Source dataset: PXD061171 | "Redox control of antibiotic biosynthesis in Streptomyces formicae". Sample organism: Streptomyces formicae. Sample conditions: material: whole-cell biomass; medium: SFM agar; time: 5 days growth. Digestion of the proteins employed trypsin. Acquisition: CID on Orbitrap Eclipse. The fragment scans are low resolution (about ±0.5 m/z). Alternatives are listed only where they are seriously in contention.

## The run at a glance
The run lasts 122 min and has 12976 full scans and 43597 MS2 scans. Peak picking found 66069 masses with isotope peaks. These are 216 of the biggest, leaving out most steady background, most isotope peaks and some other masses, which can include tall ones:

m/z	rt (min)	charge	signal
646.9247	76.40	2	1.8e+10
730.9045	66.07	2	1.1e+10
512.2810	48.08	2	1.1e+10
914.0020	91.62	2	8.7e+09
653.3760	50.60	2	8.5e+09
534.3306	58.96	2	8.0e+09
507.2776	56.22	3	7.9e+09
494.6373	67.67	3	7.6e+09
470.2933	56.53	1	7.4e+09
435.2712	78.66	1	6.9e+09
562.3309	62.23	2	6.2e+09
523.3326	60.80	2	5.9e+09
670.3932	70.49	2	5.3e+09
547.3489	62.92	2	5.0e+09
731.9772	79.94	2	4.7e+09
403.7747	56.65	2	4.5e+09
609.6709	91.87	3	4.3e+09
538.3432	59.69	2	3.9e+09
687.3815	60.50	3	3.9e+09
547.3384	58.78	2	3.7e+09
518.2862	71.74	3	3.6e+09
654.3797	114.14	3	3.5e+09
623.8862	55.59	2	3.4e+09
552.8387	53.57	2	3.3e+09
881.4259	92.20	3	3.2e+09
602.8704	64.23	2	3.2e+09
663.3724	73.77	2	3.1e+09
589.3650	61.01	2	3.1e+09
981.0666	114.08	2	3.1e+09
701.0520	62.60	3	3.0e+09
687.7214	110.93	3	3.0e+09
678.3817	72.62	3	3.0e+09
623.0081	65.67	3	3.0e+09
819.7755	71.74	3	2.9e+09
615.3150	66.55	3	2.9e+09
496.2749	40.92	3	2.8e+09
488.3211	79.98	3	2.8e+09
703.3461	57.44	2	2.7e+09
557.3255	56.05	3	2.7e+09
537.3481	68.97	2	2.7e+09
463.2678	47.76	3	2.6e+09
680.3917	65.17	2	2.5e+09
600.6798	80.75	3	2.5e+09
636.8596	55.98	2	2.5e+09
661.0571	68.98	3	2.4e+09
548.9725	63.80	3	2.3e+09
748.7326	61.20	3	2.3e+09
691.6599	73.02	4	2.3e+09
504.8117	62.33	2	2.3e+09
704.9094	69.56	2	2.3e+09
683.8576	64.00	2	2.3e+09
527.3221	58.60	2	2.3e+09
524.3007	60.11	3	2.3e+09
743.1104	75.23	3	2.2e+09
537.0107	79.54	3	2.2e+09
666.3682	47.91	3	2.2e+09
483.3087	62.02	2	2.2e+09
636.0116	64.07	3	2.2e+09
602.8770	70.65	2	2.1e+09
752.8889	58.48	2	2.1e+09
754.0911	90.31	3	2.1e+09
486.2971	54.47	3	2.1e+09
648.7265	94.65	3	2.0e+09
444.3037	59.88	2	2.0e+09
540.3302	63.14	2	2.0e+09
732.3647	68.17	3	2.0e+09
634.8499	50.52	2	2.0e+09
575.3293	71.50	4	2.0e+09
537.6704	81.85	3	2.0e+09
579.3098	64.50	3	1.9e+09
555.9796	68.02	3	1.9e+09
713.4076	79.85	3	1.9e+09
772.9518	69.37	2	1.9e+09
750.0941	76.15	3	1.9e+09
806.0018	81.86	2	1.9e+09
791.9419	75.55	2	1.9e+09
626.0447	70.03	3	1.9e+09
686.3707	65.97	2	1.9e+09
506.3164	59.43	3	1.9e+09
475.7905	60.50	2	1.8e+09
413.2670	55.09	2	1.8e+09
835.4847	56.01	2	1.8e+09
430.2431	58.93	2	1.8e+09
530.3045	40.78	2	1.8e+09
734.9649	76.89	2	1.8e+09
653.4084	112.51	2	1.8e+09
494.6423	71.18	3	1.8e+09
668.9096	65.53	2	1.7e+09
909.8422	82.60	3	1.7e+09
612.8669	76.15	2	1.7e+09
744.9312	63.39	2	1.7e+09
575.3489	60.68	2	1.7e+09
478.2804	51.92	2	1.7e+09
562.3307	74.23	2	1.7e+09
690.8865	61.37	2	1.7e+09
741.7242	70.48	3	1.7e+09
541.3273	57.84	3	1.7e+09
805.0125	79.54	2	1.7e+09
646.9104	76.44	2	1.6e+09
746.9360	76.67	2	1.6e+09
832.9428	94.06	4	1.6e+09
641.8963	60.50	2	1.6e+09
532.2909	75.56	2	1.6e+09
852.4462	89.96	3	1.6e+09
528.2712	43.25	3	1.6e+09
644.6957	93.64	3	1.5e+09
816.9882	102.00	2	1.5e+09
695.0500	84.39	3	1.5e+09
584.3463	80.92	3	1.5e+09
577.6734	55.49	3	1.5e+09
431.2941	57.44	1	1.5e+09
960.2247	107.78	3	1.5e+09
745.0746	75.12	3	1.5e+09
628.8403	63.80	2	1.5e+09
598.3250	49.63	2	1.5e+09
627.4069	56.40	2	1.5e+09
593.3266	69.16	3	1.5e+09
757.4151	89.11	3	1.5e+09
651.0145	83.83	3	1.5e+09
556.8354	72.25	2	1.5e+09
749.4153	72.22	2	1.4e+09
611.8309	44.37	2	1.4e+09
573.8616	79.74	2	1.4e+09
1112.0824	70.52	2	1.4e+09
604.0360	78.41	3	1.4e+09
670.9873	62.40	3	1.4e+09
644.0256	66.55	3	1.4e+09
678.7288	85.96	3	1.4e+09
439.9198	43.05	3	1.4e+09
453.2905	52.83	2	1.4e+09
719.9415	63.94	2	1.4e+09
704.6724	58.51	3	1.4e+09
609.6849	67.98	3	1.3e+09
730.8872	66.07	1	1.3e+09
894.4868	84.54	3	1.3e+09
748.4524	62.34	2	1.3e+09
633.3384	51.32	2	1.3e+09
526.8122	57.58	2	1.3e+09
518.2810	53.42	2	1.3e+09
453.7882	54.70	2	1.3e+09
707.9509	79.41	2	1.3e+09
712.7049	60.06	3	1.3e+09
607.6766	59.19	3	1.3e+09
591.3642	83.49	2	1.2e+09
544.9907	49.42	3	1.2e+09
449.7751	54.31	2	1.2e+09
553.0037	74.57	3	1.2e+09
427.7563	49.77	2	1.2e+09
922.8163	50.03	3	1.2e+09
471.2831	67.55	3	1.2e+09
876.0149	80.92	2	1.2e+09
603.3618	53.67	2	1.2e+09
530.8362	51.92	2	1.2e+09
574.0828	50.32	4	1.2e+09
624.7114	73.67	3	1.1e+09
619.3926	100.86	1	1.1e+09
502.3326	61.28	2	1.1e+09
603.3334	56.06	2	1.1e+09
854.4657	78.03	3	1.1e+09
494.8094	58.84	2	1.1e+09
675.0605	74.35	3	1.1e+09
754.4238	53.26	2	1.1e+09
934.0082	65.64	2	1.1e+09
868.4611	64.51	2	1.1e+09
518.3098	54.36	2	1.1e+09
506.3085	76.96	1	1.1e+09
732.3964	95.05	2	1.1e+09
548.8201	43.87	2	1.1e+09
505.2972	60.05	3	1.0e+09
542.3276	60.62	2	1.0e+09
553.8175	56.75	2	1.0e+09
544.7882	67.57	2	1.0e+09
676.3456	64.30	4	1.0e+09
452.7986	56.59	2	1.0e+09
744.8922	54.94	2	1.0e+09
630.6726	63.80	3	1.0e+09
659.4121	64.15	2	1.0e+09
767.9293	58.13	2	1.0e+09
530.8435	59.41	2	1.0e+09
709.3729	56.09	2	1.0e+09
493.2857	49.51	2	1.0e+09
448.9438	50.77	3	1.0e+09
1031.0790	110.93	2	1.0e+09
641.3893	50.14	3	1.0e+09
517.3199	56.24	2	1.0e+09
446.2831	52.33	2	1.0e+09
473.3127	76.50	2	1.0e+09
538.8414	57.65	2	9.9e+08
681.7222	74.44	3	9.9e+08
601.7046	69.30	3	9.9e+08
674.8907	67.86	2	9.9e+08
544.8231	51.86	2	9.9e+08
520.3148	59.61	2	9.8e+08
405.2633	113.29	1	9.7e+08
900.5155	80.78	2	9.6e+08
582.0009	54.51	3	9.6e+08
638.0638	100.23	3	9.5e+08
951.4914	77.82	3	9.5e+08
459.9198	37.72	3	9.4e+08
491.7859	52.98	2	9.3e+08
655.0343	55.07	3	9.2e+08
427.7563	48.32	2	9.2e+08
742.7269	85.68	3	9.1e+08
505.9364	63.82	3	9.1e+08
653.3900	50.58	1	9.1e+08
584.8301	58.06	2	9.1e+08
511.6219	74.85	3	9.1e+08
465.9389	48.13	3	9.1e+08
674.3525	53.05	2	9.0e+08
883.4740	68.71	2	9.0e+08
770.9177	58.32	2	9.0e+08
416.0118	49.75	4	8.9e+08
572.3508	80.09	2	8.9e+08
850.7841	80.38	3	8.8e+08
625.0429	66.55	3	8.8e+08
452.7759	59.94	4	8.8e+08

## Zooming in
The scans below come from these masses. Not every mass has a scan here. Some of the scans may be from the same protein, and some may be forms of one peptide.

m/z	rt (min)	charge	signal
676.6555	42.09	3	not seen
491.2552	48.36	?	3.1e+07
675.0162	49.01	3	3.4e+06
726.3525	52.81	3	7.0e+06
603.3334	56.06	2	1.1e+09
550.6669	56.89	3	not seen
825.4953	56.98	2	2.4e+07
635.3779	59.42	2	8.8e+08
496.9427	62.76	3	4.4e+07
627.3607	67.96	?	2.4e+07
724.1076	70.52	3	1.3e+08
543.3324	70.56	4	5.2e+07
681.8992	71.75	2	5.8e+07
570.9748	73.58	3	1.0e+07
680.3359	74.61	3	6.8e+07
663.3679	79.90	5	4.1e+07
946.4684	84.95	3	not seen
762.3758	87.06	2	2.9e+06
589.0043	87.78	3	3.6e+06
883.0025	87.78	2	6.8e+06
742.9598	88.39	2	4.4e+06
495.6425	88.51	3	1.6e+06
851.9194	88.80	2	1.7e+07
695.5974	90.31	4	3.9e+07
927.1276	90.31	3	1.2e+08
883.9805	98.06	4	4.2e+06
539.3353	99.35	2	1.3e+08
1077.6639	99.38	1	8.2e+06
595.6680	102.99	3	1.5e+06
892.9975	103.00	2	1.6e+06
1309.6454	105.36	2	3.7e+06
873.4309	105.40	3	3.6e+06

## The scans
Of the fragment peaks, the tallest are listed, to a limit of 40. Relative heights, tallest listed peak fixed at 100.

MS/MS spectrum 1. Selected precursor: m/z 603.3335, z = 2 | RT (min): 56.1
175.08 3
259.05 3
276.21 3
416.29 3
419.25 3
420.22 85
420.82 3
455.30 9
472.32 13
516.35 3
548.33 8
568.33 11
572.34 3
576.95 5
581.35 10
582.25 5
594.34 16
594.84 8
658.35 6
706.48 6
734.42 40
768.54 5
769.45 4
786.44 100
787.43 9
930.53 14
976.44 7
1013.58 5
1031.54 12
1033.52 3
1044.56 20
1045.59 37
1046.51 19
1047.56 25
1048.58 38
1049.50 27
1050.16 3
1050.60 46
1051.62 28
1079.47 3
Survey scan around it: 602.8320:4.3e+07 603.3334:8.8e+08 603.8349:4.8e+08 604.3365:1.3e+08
Proposed peptide: (tmtpro)-DQWPVTR (prob. 0.99)
Source protein: Iron utilization protein (KY5_1423, A0A291Q3Y7)
Matched peaks:
* 175.08 = y1
* 276.21 = y2
* 420.22 = b1
* 455.30 = y4-NH3
* 472.32 = y4
* 548.33 = b2
* 594.34 = parent-H2O++
* 658.35 = y5
* 706.48 = a3
* 734.42 = b3
* 768.54 = y6-H2O
* 786.44 = y6
* 787.43 = y6 isotope
* 930.53 = b5
* 1013.58 = b6-H2O
* 1031.54 = b6

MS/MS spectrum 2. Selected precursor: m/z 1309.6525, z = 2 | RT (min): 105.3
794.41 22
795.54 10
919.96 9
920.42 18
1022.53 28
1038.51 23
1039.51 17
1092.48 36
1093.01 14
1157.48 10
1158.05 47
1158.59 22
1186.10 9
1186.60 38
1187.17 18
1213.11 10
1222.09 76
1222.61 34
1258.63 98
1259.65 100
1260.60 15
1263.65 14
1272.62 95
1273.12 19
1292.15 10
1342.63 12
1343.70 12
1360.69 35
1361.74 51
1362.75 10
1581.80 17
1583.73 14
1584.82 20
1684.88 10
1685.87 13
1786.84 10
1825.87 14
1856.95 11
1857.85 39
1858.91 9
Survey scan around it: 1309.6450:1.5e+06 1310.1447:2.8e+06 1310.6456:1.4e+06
Proposed peptide: (tmtpro)-ELSC(cam)PFGYPDLTTAWSALGATG (prob. 0.90)
Source protein: Methyltransferase (KY5_6657, A0A291QJQ8)
Matched peaks:
* 794.41 = b4
* 795.54 = b4 isotope
* 1038.51 = b6
* 1039.51 = b6 isotope
* 1258.63 = b8
* 1263.65 = y13
* 1342.63 = y14-H2O
* 1343.70 = y14-H2O isotope
* 1360.69 = y14
* 1583.73 = b11
* 1684.88 = b12
* 1685.87 = b12 isotope
* 1856.95 = b14

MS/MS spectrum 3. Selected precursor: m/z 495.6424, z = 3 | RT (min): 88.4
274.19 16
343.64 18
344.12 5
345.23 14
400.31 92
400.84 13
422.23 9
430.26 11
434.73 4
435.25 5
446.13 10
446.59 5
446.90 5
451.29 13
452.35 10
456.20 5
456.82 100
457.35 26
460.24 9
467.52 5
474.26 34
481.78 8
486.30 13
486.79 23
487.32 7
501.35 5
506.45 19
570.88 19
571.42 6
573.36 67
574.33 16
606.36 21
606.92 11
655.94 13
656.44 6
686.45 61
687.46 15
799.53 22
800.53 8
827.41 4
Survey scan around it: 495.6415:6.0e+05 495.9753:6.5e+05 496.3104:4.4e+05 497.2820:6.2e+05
Proposed peptide: (tmtpro)-PVGQLLVEAVR (prob. 0.99)
Source protein: Iron utilization protein (KY5_1423, A0A291Q3Y7)
Matched peaks:
* 274.19 = y2
* 343.64 = y6++ or b4++
* 345.23 = y3
* 400.31 = y7++ or b5++
* 456.82 = b6++
* 474.26 = y4
* 501.35 = b2
* 506.45 = b7++
* 570.88 = b8++
* 573.36 = y5
* 574.33 = y5 isotope
* 606.36 = b9++
* 655.94 = b10++
* 686.45 = y6 or b4
* 799.53 = y7 or b5

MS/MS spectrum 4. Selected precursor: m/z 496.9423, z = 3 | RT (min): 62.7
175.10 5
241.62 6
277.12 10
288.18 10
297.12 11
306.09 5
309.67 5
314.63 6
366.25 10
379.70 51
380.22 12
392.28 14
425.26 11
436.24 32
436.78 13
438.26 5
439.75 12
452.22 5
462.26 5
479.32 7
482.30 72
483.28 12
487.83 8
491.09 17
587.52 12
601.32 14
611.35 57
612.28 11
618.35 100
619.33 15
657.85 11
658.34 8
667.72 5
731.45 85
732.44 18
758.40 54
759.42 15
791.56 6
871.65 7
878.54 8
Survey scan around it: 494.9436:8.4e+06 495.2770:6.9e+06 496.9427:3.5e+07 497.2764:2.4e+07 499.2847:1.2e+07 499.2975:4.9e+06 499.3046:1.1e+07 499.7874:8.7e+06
Proposed peptide: (tmtpro)-SPEIFEGHLR (prob. 0.99)
Source protein: SHOCT domain-containing protein (KY5_2454, A0A291Q792)
Matched peaks:
* 175.10 = y1
* 241.62 = y4++
* 288.18 = y2
* 306.09 = y5++
* 309.67 = b3++
* 379.70 = y6++
* 392.28 = b1
* 425.26 = y3
* 436.24 = y7++
* 439.75 = b5++
* 482.30 = y4
* 483.28 = y4 isotope
* 491.09 = parent-H2O+++
* 601.32 = b8++
* 611.35 = y5
* 612.28 = y5 isotope
* 618.35 = b3
* 619.33 = b3 isotope
* 657.85 = b9++
* 731.45 = b4
* 732.44 = b4 isotope
* 758.40 = y6
* 759.42 = y6 isotope
* 871.65 = y7
* 878.54 = b5

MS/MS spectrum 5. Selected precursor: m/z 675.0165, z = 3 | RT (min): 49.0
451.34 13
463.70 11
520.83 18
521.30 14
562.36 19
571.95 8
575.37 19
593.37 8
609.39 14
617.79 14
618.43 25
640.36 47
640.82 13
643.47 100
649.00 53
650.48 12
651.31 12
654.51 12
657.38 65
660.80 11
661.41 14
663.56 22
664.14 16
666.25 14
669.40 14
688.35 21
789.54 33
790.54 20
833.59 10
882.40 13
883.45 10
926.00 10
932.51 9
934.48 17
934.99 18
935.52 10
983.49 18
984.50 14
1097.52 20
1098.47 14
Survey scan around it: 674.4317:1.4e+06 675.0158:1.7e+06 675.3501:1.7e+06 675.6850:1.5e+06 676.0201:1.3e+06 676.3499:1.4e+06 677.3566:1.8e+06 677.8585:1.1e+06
Proposed peptide: (tmtpro)-GTVVQHNTC(cam)EYAIAR (prob. 0.99)
Source protein: Methyltransferase (KY5_6657, A0A291QJQ8)
Matched peaks:
* 463.70 = b6++
* 520.83 = b7++
* 562.36 = b3
* 575.37 = y5-H2O
* 593.37 = y5
* 617.79 = y10++
* 643.47 = b4-H2O
* 661.41 = b4
* 789.54 = b5
* 790.54 = b5 isotope
* 882.40 = y7
* 983.49 = y8
* 1097.52 = y9
* 1098.47 = y9 isotope

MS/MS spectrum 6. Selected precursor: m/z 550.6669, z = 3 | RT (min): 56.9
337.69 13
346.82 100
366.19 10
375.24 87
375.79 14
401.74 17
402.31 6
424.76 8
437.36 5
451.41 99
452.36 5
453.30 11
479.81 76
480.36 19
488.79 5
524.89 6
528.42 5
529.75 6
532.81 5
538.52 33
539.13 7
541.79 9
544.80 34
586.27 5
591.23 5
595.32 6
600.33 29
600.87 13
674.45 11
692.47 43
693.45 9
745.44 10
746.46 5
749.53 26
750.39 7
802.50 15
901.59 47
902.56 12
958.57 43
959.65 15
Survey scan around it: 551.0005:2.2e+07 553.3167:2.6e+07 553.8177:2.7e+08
Proposed peptide: (tmtpro)-ALGQAGVGPGSK(tmtpro) (prob. 0.99)
Source protein: Methyltransferase (KY5_6657, A0A291QJQ8)
Matched peaks:
* 346.82 = y4++
* 375.24 = y5++
* 401.74 = b6++
* 424.76 = y6++
* 451.41 = y1 or b7++
* 453.30 = y7++
* 479.81 = b8++
* 488.79 = y8++
* 538.52 = y2
* 544.80 = parent-H2O+++
* 595.32 = y3
* 600.33 = b11++
* 674.45 = b4
* 692.47 = y4
* 693.45 = y4 isotope
* 745.44 = b5
* 746.46 = b5 isotope
* 749.53 = y5
* 750.39 = y5 isotope
* 802.50 = b6
* 901.59 = b7
* 902.56 = b7 isotope
* 958.57 = b8
* 959.65 = b8 isotope

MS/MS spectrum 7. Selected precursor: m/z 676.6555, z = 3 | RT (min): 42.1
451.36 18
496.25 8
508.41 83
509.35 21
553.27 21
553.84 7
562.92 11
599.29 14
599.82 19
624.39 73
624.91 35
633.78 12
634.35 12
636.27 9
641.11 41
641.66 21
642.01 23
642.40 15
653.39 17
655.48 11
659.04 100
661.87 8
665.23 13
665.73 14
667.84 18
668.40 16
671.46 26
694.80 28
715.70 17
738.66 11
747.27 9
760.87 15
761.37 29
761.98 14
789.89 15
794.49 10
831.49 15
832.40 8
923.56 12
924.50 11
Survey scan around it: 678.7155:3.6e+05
Proposed peptide: RHC(cam)VQLENC(cam)C(cam)YGK(tmtpro) (prob. 0.99)
Source protein: Glycosyl hydrolase family 109 protein (KY5_0521, A0A291Q1E4)
Matched peaks:
* 451.36 = y1
* 496.25 = y5++
* 508.41 = y2
* 509.35 = y2 isotope
* 553.27 = b4 or y6++
* 599.29 = b9++
* 624.91 = y12+++
* 653.39 = y3-H2O or a5
* 671.46 = y3
* 738.66 = y9++
* 760.87 = b11++
* 794.49 = b6
* 831.49 = y4
* 832.40 = y4 isotope
* 923.56 = b7

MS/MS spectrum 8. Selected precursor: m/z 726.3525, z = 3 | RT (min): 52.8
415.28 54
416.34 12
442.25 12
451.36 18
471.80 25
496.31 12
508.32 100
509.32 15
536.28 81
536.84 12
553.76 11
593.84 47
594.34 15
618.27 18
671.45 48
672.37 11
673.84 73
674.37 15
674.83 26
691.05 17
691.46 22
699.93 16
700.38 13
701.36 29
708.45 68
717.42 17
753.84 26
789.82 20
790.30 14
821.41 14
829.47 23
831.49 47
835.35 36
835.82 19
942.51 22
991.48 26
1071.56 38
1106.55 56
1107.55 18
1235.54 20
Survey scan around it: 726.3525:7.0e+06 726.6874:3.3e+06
Against scan 7, the neutral mass is about 149.09 Da heavier. Shared peaks include that scan's y1, y2, y3, y4 and y5++. Shifted by that mass, divided by the ion's charge: that scan's b9++ to 673.84 (b8++ here), b11++ to 835.35 (b10++ here).
Proposed peptide: (tmtpro)-HC(cam)VQLEN(deam)C(cam)C(cam)YGK(tmtpro) (prob. 0.99)
Source protein: Glycosyl hydrolase family 109 protein (KY5_0521, A0A291Q1E4)
Matched peaks:
* 415.28 = b4++
* 442.25 = b1
* 451.36 = y1
* 471.80 = b5++
* 496.31 = y5++
* 508.32 = y2
* 509.32 = y2 isotope
* 536.28 = b6++
* 553.76 = y6++
* 593.84 = b7++
* 618.27 = y7++
* 671.45 = y3
* 672.37 = y3 isotope
* 673.84 = b8++
* 701.36 = b3
* 753.84 = b9++
* 829.47 = b4
* 831.49 = y4
* 835.35 = b10++
* 942.51 = b5
* 991.48 = y5
* 1071.56 = b6
* 1106.55 = y6
* 1107.55 = y6 isotope
* 1235.54 = y7

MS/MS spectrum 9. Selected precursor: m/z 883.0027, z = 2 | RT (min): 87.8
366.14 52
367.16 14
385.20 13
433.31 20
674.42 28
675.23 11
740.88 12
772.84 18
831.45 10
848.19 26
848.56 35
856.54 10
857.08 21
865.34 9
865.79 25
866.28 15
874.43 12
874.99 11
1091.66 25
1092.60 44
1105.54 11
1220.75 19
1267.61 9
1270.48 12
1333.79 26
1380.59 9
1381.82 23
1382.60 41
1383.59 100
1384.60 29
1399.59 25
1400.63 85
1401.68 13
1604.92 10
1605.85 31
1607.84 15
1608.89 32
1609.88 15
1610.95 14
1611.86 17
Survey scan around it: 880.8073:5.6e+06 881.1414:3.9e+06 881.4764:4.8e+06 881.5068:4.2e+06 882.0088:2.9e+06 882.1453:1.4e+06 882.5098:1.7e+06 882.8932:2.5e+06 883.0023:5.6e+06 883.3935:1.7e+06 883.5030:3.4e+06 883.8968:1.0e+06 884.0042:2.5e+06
Proposed peptide: (tmtpro)-QIQPFGEYIPLR (prob. 0.90)
Source protein: Apolipoprotein N-acyltransferase (lnt, A0A291Q270)
Matched peaks:
* 385.20 = y3
* 433.31 = b1
* 674.42 = b3
* 675.23 = b3 isotope
* 1091.66 = y9
* 1267.61 = b8
* 1380.59 = b9

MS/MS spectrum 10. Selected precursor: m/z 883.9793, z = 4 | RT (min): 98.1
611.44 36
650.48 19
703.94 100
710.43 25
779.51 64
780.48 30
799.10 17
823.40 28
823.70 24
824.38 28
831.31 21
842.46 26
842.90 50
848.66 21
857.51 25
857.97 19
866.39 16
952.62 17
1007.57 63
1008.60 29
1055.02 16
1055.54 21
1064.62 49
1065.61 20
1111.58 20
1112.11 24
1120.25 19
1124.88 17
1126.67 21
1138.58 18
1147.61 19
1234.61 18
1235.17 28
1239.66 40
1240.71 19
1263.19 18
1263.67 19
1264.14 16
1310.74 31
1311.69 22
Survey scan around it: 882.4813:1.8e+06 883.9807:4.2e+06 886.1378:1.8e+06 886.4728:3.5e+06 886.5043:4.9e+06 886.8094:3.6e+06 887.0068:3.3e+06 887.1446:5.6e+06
Proposed peptide: (tmtpro)-VFVEVEGPEEEQK(tmtpro)IATDAEIVWLHR via the M+1 peak (prob. 0.85)
Source protein: Iron utilization protein (KY5_1423, A0A291Q3Y7)
Matched peaks:
* 611.44 = y4
* 650.48 = b3
* 710.43 = y5
* 779.51 = b4
* 780.48 = b4 isotope
* 823.70 = y18+++ or y6
* 842.90 = y19+++
* 952.62 = y7
* 1007.57 = b6
* 1008.60 = b6 isotope
* 1055.02 = b13++
* 1064.62 = b7
* 1065.61 = b7 isotope
* 1111.58 = b14++
* 1120.25 = b24+++
* 1138.58 = y9
* 1147.61 = b15++
* 1234.61 = y18++
* 1239.66 = y10
* 1240.71 = y10 isotope
* 1263.19 = y19++
* 1310.74 = y11
* 1311.69 = y11 isotope

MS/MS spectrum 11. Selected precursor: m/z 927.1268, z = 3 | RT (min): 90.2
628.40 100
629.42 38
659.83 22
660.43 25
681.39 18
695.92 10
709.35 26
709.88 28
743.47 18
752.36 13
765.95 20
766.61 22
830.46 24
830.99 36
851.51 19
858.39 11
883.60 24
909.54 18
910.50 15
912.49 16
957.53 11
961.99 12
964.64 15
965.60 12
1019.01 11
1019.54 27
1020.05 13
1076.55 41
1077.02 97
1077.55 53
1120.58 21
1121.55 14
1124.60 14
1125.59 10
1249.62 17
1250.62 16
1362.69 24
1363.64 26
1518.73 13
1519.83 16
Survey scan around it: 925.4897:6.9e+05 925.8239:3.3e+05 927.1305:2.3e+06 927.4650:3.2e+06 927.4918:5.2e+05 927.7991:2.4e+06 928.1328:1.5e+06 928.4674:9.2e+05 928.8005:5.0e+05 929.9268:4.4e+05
Proposed peptide: (tmtpro)-GGFDAVLC(cam)HGVLEYVDDPAEGVR (prob. 0.99)
Source protein: S-adenosylmethionine-dependent methyltransferase (KY5_2078c, A0A291Q6G1)
Matched peaks:
* 628.40 = y6
* 629.42 = y6 isotope
* 659.83 = b10++
* 681.39 = b4
* 709.35 = b11++
* 743.47 = y7
* 752.36 = b5
* 765.95 = b12++
* 830.46 = b13++
* 851.51 = b6
* 858.39 = y8
* 957.53 = y9
* 961.99 = b15++
* 964.64 = b7
* 1019.01 = b16++
* 1077.02 = b17++
* 1120.58 = y10
* 1121.55 = y10 isotope
* 1124.60 = b8
* 1125.59 = b8 isotope
* 1249.62 = y11
* 1250.62 = y11 isotope
* 1362.69 = y12
* 1363.64 = y12 isotope
* 1518.73 = y14

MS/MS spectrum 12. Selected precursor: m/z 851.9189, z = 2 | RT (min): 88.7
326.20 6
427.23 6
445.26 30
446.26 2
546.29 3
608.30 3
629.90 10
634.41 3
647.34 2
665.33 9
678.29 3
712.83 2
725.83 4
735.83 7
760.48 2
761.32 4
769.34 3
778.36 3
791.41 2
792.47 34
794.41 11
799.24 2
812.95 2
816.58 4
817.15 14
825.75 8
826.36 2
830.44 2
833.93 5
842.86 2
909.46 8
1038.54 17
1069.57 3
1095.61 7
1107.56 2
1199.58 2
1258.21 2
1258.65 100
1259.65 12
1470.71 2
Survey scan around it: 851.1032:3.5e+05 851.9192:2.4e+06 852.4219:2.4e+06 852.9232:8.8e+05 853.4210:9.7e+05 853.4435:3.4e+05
Compared with scan 2, the neutral mass is about 915.47 Da lighter. Shared peaks include that scan's b4, b6 and b8. Moved by the same mass: that scan's y14 to 445.26 (y4 here).
Proposed peptide: (tmtpro)-ELSC(cam)PFGYPDLT (prob. 0.99)
Source protein: Methyltransferase (KY5_6657, A0A291QJQ8)
Matched peaks:
* 427.23 = y4-H2O
* 445.26 = y4
* 446.26 = y4 isotope
* 608.30 = y5
* 634.41 = b3
* 647.34 = y6-H2O
* 665.33 = y6
* 794.41 = b4
* 842.86 = parent-H2O++
* 909.46 = y8
* 1038.54 = b6
* 1069.57 = y9
* 1095.61 = b7
* 1258.65 = b8
* 1259.65 = b8 isotope
* 1470.71 = b10

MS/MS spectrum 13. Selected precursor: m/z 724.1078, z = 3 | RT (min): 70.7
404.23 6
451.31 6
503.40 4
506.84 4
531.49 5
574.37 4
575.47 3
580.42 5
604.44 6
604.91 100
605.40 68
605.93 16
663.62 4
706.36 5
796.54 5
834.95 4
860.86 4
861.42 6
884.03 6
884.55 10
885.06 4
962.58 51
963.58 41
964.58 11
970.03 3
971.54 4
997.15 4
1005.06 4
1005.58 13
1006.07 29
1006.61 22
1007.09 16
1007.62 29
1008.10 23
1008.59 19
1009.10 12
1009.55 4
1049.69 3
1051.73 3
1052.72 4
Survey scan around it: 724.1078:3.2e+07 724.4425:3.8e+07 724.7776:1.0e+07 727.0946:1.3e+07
Proposed peptide: (tmtpro)-VVALC(cam)DPVK(tmtpro)EK(tmtpro) (prob. 0.99)
Source protein: Glycosyl hydrolase family 109 protein (KY5_0521, A0A291Q1E4)
Matched peaks:
* 404.23 = b1
* 451.31 = y1
* 503.40 = b2
* 506.84 = y3++
* 574.37 = b3
* 580.42 = y2
* 604.91 = y5++
* 884.03 = y10++
* 962.58 = b6

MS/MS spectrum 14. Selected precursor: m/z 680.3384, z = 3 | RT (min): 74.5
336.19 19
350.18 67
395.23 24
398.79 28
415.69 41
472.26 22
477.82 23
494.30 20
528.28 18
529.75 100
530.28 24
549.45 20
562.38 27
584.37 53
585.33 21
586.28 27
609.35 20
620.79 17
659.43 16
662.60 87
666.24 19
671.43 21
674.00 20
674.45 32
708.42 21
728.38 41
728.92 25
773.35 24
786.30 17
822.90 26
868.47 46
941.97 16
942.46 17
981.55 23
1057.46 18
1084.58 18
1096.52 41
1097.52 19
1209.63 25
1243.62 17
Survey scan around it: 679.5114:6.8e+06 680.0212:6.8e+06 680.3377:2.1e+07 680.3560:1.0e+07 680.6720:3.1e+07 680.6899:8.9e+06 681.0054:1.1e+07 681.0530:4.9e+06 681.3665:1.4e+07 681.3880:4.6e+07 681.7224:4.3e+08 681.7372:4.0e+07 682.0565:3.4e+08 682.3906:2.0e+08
Proposed peptide: (tmtpro)-EGAHMLDLC(cam)VDYVGR (prob. 0.98)
Source protein: Methionine synthase (KY5_1460c, A0A291Q4M2)
Matched peaks:
* 350.18 = b4++
* 415.69 = b5++
* 472.26 = b6++
* 494.30 = y4
* 529.75 = b7++
* 562.38 = b3
* 586.28 = b8++
* 609.35 = y5
* 666.24 = b9++
* 674.45 = parent-H2O+++
* 708.42 = y6
* 773.35 = b11++
* 868.47 = y7
* 981.55 = y8
* 1096.52 = y9
* 1097.52 = y9 isotope
* 1209.63 = y10

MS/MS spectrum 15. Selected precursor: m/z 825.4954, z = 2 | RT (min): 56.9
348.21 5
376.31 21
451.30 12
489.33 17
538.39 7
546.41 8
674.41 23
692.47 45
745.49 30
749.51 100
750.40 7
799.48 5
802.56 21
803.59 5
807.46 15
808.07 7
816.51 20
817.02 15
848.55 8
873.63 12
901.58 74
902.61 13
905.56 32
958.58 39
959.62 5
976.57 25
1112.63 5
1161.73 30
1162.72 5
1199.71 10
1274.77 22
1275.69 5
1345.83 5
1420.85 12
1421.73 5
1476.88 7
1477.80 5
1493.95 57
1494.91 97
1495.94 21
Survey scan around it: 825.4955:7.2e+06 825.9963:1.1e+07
The same neutral mass as scan 6, at another charge and at about the same time. The peaks in common include that scan's b4, b5, b6, b7, b8, y2, y4 and y5.
Proposed peptide: (tmtpro)-ALGQAGVGPGSK(tmtpro) (prob. 0.99)
Source protein: Methyltransferase (KY5_6657, A0A291QJQ8)
Matched peaks:
* 348.21 = a1
* 376.31 = b1
* 451.30 = y1
* 489.33 = b2
* 538.39 = y2
* 546.41 = b3
* 674.41 = b4
* 692.47 = y4
* 745.49 = b5
* 749.51 = y5
* 750.40 = y5 isotope
* 802.56 = b6
* 803.59 = b6 isotope
* 816.51 = parent-H2O++
* 848.55 = y6
* 873.63 = a7
* 901.58 = b7
* 902.61 = b7 isotope
* 905.56 = y7
* 958.58 = b8
* 976.57 = y8
* 1112.63 = b10
* 1161.73 = y10
* 1162.72 = y10 isotope
* 1199.71 = b11
* 1274.77 = y11
* 1275.69 = y11 isotope

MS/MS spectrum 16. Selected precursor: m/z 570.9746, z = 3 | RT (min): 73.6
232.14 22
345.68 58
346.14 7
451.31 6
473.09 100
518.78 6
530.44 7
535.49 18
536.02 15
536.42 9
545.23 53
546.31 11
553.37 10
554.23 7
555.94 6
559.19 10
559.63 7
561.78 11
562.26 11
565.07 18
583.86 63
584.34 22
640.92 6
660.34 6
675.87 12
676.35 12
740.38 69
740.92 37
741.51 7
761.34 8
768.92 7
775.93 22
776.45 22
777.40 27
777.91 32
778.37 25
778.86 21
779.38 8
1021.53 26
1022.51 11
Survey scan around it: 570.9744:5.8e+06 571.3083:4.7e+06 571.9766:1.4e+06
Proposed peptide: (tmtpro)-GRGDFLTDLAEGR (prob. 0.99)
Source protein: PucR family transcriptional regulator (J4032_24915, A0ABY3WUW6)
Matched peaks:
* 232.14 = y2
* 345.68 = b4++
* 545.23 = y5
* 546.31 = y5 isotope
* 565.07 = parent-H2O+++
* 583.86 = b8++
* 660.34 = y6
* 676.35 = b10++
* 740.38 = b11++
* 761.34 = y7
* 768.92 = b12++
* 1021.53 = y9
* 1022.51 = y9 isotope

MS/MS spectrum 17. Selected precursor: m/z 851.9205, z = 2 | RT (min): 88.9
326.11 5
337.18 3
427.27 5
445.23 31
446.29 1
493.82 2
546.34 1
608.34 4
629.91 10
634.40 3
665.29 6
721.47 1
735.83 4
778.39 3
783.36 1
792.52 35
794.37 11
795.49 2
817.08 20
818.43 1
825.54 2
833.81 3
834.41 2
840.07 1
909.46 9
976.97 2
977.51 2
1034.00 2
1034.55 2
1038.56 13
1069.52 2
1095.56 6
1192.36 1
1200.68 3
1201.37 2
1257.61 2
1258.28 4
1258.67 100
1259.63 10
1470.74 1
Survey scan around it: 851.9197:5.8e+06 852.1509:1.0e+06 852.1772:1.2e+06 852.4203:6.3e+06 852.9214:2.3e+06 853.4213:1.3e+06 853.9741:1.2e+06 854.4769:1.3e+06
The same precursor as scan 12 and at about the same time. Shared peaks include scan 12's b7, b8, b10, y4, y5, y6, y8 and y9.
Proposed peptide: (tmtpro)-ELSC(cam)PFGYPDLT (prob. 0.99)
Source protein: Methyltransferase (KY5_6657, A0A291QJQ8)
Matched peaks:
* 427.27 = y4-H2O
* 445.23 = y4
* 446.29 = y4 isotope
* 608.34 = y5
* 634.40 = b3
* 665.29 = y6
* 794.37 = b4 or y7-H2O
* 909.46 = y8
* 1038.56 = b6
* 1069.52 = y9
* 1095.56 = b7
* 1258.67 = b8
* 1259.63 = b8 isotope
* 1470.74 = b10

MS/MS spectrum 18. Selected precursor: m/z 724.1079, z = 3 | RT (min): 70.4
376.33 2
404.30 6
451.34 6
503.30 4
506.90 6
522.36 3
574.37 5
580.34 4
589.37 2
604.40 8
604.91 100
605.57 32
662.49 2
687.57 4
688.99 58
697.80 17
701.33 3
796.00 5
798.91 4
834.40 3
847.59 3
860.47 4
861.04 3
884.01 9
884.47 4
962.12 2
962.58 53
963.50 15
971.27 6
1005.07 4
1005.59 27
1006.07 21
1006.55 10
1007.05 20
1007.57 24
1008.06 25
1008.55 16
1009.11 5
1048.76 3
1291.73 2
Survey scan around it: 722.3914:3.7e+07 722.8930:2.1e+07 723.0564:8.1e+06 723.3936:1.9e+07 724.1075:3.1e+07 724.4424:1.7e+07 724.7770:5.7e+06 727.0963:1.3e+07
Same precursor as scan 13 and at about the same time. Shared peaks include scan 13's b2, b3, b6, y1, y2, y3++, y5++ and y10++.
Proposed peptide: (tmtpro)-VVALC(cam)DPVK(tmtpro)EK(tmtpro) (prob. 0.99)
Source protein: Glycosyl hydrolase family 109 protein (KY5_0521, A0A291Q1E4)
Matched peaks:
* 376.33 = a1
* 404.30 = b1
* 451.34 = y1
* 503.30 = b2
* 506.90 = y3++
* 574.37 = b3
* 580.34 = y2
* 604.91 = y5++
* 662.49 = y6++
* 687.57 = b4
* 796.00 = b9++
* 798.91 = y8++
* 834.40 = y9++
* 847.59 = b5
* 860.47 = b10++
* 884.01 = y10++
* 962.58 = b6
* 963.50 = b6 isotope

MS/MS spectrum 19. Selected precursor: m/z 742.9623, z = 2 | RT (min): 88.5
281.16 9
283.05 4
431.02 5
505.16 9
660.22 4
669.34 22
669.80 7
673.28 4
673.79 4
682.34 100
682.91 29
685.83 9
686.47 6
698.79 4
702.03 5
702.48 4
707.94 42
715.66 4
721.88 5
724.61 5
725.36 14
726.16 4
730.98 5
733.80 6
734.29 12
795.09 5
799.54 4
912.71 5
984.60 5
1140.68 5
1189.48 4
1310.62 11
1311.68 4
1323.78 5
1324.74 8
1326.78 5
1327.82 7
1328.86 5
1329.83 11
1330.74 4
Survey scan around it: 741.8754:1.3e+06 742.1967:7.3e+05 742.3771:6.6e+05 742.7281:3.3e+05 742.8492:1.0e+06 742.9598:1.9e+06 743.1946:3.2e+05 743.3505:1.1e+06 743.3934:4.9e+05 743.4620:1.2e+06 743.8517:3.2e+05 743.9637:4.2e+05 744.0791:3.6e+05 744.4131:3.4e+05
Proposed peptide: (tmtpro)-PVGQLLVEAVR (prob. 0.70)
Source protein: Iron utilization protein (KY5_1423, A0A291Q3Y7), if the peptide is right
Matched peaks:
* 669.34 = b4-NH3 or y6-NH3
* 734.29 = parent-H2O++
* 912.71 = b6
* 984.60 = y9
* 1140.68 = b8

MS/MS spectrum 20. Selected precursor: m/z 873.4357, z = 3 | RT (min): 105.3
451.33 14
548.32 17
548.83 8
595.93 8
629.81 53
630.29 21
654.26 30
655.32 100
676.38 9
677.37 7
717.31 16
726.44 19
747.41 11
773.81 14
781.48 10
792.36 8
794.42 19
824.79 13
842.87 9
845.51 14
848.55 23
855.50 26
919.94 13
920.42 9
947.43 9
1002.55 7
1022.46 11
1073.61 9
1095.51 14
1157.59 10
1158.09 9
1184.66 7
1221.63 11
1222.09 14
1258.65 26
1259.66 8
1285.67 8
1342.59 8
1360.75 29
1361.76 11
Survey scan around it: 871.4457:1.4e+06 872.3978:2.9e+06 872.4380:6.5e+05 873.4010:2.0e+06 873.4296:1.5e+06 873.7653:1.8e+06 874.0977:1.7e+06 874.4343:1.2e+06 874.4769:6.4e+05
Same neutral mass as scan 2, at another charge and at about the same time. Shared peaks include scan 2's b4, b8 and y14.
Proposed peptide: (tmtpro)-ELSC(cam)PFGYPDLTTAWSALGATG (prob. 0.60)
Source protein: Methyltransferase (KY5_6657, A0A291QJQ8), if the peptide is right
Matched peaks:
* 629.81 = b8++
* 792.36 = b11++
* 794.42 = b4
* 842.87 = b12++
* 919.94 = b14-H2O++
* 1022.46 = b15++
* 1095.51 = b7
* 1157.59 = b18++
* 1222.09 = b20++
* 1258.65 = b8
* 1259.66 = b8 isotope
* 1342.59 = y14-H2O
* 1360.75 = y14
* 1361.76 = y14 isotope

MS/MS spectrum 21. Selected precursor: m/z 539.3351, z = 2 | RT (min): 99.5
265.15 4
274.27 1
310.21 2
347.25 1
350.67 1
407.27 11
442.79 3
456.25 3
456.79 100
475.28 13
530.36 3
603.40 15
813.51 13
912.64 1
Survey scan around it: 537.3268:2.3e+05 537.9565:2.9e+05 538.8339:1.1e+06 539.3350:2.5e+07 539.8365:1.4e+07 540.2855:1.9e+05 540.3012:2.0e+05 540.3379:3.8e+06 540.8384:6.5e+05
Proposed peptide: (tmtpro)-GAGLPIVF (prob. 0.90)
Source protein: Methyltransferase (KY5_6657, A0A291QJQ8)
Matched peaks:
* 265.15 = y2
* 475.28 = y4
* 530.36 = parent-H2O++
* 603.40 = b4
* 813.51 = b6
* 912.64 = b7

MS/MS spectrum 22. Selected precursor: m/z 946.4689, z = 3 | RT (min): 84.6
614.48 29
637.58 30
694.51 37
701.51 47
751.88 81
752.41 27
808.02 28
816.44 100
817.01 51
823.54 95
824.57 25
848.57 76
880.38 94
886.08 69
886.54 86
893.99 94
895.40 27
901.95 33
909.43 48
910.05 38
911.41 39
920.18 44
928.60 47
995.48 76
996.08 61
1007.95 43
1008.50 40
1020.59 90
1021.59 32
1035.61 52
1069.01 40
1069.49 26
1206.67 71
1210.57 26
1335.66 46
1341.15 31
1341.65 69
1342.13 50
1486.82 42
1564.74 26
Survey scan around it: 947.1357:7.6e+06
Proposed peptide: (tmtpro)-IYIEPDHTNDEWGDFSK(tmtpro)Y (prob. 0.99)
Source protein: Glycosyl hydrolase family 109 protein (KY5_0521, A0A291Q1E4)
Matched peaks:
* 614.48 = y2
* 637.58 = b8++
* 694.51 = b3 or b9++
* 701.51 = y3
* 751.88 = b10++
* 816.44 = b11++
* 823.54 = b4
* 824.57 = b4 isotope
* 848.57 = y4
* 901.95 = y12++
* 909.43 = b12++
* 995.48 = b14++
* 1007.95 = y14++
* 1020.59 = y6
* 1021.59 = y6 isotope
* 1035.61 = b6
* 1069.01 = b15++
* 1206.67 = y7
* 1210.57 = y17++
* 1335.66 = y8
* 1564.74 = y10

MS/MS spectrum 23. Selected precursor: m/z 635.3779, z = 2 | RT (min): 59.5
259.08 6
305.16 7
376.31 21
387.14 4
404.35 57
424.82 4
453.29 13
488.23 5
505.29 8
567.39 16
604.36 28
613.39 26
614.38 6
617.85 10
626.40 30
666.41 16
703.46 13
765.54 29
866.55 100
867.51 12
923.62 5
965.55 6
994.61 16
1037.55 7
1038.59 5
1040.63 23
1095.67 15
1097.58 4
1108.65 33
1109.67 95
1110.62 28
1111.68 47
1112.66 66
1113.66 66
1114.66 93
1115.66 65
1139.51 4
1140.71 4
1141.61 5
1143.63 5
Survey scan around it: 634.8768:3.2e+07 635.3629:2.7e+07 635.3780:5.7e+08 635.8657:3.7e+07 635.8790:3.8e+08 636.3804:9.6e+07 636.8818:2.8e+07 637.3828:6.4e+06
Proposed peptide: (tmtpro)-VYVVTGATR (prob. 0.99)
Source protein: SDR family oxidoreductase (J4032_25235, A0ABY3WP03)
Matched peaks:
* 259.08 = y2-NH3
* 376.31 = a1
* 387.14 = y4-NH3
* 404.35 = b1 or y4
* 424.82 = y8-H2O++
* 488.23 = y5-NH3
* 505.29 = y5
* 567.39 = b2
* 604.36 = y6
* 626.40 = parent-H2O++
* 666.41 = b3
* 703.46 = y7
* 765.54 = b4
* 866.55 = y8
* 867.51 = y8 isotope
* 923.62 = b6
* 994.61 = b7
* 1095.67 = b8

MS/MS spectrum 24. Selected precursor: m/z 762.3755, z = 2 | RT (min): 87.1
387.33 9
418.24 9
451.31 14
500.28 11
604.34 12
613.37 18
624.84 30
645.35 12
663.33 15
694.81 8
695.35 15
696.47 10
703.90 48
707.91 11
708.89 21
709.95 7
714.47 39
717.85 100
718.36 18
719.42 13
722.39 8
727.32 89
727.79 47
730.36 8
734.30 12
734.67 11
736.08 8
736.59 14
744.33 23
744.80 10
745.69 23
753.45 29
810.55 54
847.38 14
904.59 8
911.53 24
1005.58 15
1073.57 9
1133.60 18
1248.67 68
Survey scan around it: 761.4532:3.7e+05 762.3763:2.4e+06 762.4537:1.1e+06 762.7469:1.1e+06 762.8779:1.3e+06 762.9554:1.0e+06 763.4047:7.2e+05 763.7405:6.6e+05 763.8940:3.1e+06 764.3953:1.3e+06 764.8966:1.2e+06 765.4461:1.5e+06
Proposed peptide: (tmtpro)-LWDQGTQDWA (prob. 0.99)
Source protein: Methyltransferase (KY5_6657, A0A291QJQ8)
Matched peaks:
* 418.24 = b1
* 604.34 = b2
* 719.42 = b3
* 753.45 = parent-H2O++
* 847.38 = b4
* 904.59 = b5
* 1005.58 = b6
* 1133.60 = b7
* 1248.67 = b8

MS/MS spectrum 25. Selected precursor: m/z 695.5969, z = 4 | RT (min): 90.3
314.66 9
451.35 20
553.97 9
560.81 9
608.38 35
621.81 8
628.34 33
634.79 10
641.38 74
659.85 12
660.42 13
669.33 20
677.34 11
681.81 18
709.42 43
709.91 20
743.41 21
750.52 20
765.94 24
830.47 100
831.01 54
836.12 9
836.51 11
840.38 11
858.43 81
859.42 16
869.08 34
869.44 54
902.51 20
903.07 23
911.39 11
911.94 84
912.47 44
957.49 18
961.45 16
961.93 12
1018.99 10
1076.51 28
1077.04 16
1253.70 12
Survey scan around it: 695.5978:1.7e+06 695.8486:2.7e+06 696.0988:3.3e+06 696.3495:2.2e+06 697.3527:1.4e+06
The same neutral mass as scan 11, in a different charge state and at about the same time. Shared peaks include that scan's b11++, b12++, b13++, b16++, y6, y7, y8 and y9.
Proposed peptide: (tmtpro)-GGFDAVLC(cam)HGVLEYVDDPAEGVR (prob. 0.90)
Source protein: S-adenosylmethionine-dependent methyltransferase (KY5_2078c, A0A291Q6G1)
Matched peaks:
* 314.66 = y6++
* 560.81 = y10++
* 628.34 = y6
* 659.85 = b10++
* 681.81 = y12++
* 709.42 = b11++
* 743.41 = y7
* 765.94 = b12++
* 830.47 = b13++
* 840.38 = y8-H2O
* 858.43 = y8
* 859.42 = y8 isotope
* 903.07 = b14-H2O++
* 911.94 = b14++
* 957.49 = y9
* 961.45 = b15++
* 1018.99 = b16++
* 1076.51 = b17++
* 1253.70 = b21++

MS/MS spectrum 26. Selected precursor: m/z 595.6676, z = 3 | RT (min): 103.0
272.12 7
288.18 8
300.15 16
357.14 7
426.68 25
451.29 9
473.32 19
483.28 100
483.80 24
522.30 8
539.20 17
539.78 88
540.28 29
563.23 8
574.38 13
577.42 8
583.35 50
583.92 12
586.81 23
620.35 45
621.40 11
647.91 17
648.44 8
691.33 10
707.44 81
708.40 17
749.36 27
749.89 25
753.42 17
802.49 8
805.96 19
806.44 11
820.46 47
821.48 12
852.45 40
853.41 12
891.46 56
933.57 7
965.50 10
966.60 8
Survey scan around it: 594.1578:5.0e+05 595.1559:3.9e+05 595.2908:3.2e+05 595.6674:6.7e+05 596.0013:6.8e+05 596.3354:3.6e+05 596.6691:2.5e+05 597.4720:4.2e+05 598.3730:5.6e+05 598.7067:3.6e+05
Proposed peptide: (tmtpro)-GEFDVLLSFNALR (prob. 0.99)
Source protein: Methyltransferase (KY5_6657, A0A291QJQ8)
Matched peaks:
* 288.18 = y2
* 473.32 = y4
* 483.28 = b6++
* 539.78 = b7++
* 574.38 = y10++ or b8-H2O++
* 583.35 = b8++
* 620.35 = y5
* 621.40 = y5 isotope
* 647.91 = y11++ or b9-H2O++
* 707.44 = y6
* 708.40 = y6 isotope
* 749.36 = b11++
* 753.42 = b4
* 802.49 = y7-H2O
* 805.96 = b12++
* 820.46 = y7
* 821.48 = y7 isotope
* 852.45 = b5
* 853.41 = b5 isotope
* 933.57 = y8
* 965.50 = b6
* 966.60 = b6 isotope

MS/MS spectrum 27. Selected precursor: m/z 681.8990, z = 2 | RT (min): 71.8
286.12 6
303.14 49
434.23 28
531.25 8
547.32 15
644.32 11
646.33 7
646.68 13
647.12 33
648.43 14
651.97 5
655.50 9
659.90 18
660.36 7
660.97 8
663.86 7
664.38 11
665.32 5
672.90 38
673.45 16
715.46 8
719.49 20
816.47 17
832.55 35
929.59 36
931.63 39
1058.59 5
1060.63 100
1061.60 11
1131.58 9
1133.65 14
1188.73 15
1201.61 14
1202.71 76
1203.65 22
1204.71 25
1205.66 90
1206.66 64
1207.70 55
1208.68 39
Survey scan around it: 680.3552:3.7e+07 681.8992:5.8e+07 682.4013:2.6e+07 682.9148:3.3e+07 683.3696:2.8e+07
Proposed peptide: (tmtpro)-ELTALVEQR (prob. 0.99)
Source protein: Putative mutT-like protein (KY5_3691, A0A291QAI9)
Matched peaks:
* 286.12 = y2-NH3
* 303.14 = y2
* 434.23 = b1
* 531.25 = y4
* 547.32 = b2
* 644.32 = y5
* 648.43 = b3
* 672.90 = parent-H2O++
* 715.46 = y6
* 719.49 = b4
* 816.47 = y7
* 832.55 = b5
* 929.59 = y8
* 931.63 = b6
* 1060.63 = b7
* 1061.60 = b7 isotope
* 1188.73 = b8

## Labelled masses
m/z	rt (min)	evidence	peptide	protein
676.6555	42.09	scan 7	RHC(cam)VQLENC(cam)C(cam)YGK(tmtpro)	Glycosyl hydrolase family 109 protein (A0A291Q1E4)
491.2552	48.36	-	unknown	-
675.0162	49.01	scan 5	(tmtpro)-GTVVQHNTC(cam)EYAIAR	Methyltransferase (A0A291QJQ8)
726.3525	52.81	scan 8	(tmtpro)-HC(cam)VQLEN(deam)C(cam)C(cam)YGK(tmtpro)	Glycosyl hydrolase family 109 protein (A0A291Q1E4)
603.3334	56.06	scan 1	(tmtpro)-DQWPVTR	Iron utilization protein (A0A291Q3Y7)
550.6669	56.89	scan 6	(tmtpro)-ALGQAGVGPGSK(tmtpro)	Methyltransferase (A0A291QJQ8)
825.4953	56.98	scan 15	(tmtpro)-ALGQAGVGPGSK(tmtpro)	Methyltransferase (A0A291QJQ8)
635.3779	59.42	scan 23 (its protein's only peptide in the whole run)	(tmtpro)-VYVVTGATR	SDR family oxidoreductase (A0ABY3WP03) (rests on one peptide)
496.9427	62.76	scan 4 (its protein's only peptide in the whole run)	(tmtpro)-SPEIFEGHLR	SHOCT domain-containing protein (A0A291Q792) (rests on one peptide)
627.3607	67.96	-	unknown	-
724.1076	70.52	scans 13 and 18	(tmtpro)-VVALC(cam)DPVK(tmtpro)EK(tmtpro)	Glycosyl hydrolase family 109 protein (A0A291Q1E4)
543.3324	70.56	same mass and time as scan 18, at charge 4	(tmtpro)-VVALC(cam)DPVK(tmtpro)EK(tmtpro)	Glycosyl hydrolase family 109 protein (A0A291Q1E4)
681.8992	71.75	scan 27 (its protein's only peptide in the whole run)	(tmtpro)-ELTALVEQR	Putative mutT-like protein (A0A291QAI9) (rests on one peptide)
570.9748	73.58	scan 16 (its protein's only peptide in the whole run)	(tmtpro)-GRGDFLTDLAEGR	PucR family transcriptional regulator (A0ABY3WUW6) (rests on one peptide)
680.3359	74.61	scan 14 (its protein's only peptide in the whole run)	(tmtpro)-EGAHMLDLC(cam)VDYVGR	Methionine synthase (A0A291Q4M2) (rests on one peptide)
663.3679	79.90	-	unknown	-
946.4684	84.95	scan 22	(tmtpro)-IYIEPDHTNDEWGDFSK(tmtpro)Y	Glycosyl hydrolase family 109 protein (A0A291Q1E4)
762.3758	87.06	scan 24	(tmtpro)-LWDQGTQDWA	Methyltransferase (A0A291QJQ8)
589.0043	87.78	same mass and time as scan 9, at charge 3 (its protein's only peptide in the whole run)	(tmtpro)-QIQPFGEYIPLR	lnt (rests on one peptide)
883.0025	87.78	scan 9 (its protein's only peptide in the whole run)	(tmtpro)-QIQPFGEYIPLR	lnt (rests on one peptide)
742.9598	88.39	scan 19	(tmtpro)-PVGQLLVEAVR (uncertain)	Iron utilization protein (A0A291Q3Y7), if the peptide is right
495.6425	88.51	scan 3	(tmtpro)-PVGQLLVEAVR	Iron utilization protein (A0A291Q3Y7)
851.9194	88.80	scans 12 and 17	(tmtpro)-ELSC(cam)PFGYPDLT	Methyltransferase (A0A291QJQ8)
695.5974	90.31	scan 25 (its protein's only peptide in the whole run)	(tmtpro)-GGFDAVLC(cam)HGVLEYVDDPAEGVR	S-adenosylmethionine-dependent methyltransferase (A0A291Q6G1) (rests on one peptide)
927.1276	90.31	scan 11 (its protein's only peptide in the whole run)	(tmtpro)-GGFDAVLC(cam)HGVLEYVDDPAEGVR	S-adenosylmethionine-dependent methyltransferase (A0A291Q6G1) (rests on one peptide)
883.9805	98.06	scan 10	(tmtpro)-VFVEVEGPEEEQK(tmtpro)IATDAEIVWLHR via the M+1 peak	Iron utilization protein (A0A291Q3Y7)
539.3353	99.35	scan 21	(tmtpro)-GAGLPIVF	Methyltransferase (A0A291QJQ8)
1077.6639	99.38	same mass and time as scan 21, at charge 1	(tmtpro)-GAGLPIVF	Methyltransferase (A0A291QJQ8)
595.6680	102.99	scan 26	(tmtpro)-GEFDVLLSFNALR	Methyltransferase (A0A291QJQ8)
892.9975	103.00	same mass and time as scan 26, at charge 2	(tmtpro)-GEFDVLLSFNALR	Methyltransferase (A0A291QJQ8)
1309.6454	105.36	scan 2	(tmtpro)-ELSC(cam)PFGYPDLTTAWSALGATG	Methyltransferase (A0A291QJQ8)
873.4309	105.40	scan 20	(tmtpro)-ELSC(cam)PFGYPDLTTAWSALGATG (uncertain)	Methyltransferase (A0A291QJQ8), if the peptide is right

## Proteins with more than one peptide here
- Scans 1, 3 and 10: 3 peptides of Iron utilization protein (KY5_1423, A0A291Q3Y7). These scans cover residues 77-83, 168-192 and 196-206 of its 278 residues. Scan 19 may belong here too.
- Scans 2, 5, 6, 12, 15, 17, 21, 24 and 26: 7 peptides of Methyltransferase (KY5_6657, A0A291QJQ8). These scans cover residues 10-19, 33-44, 102-114, 184-191, 194-215 and 245-259 of its 261 residues. Scan 20 may belong here too.
- Scans 7, 8, 13, 18 and 22: 4 peptides of Glycosyl hydrolase family 109 protein (KY5_0521, A0A291Q1E4). These scans cover residues 107-117, 203-215 and 372-389 of its 481 residues.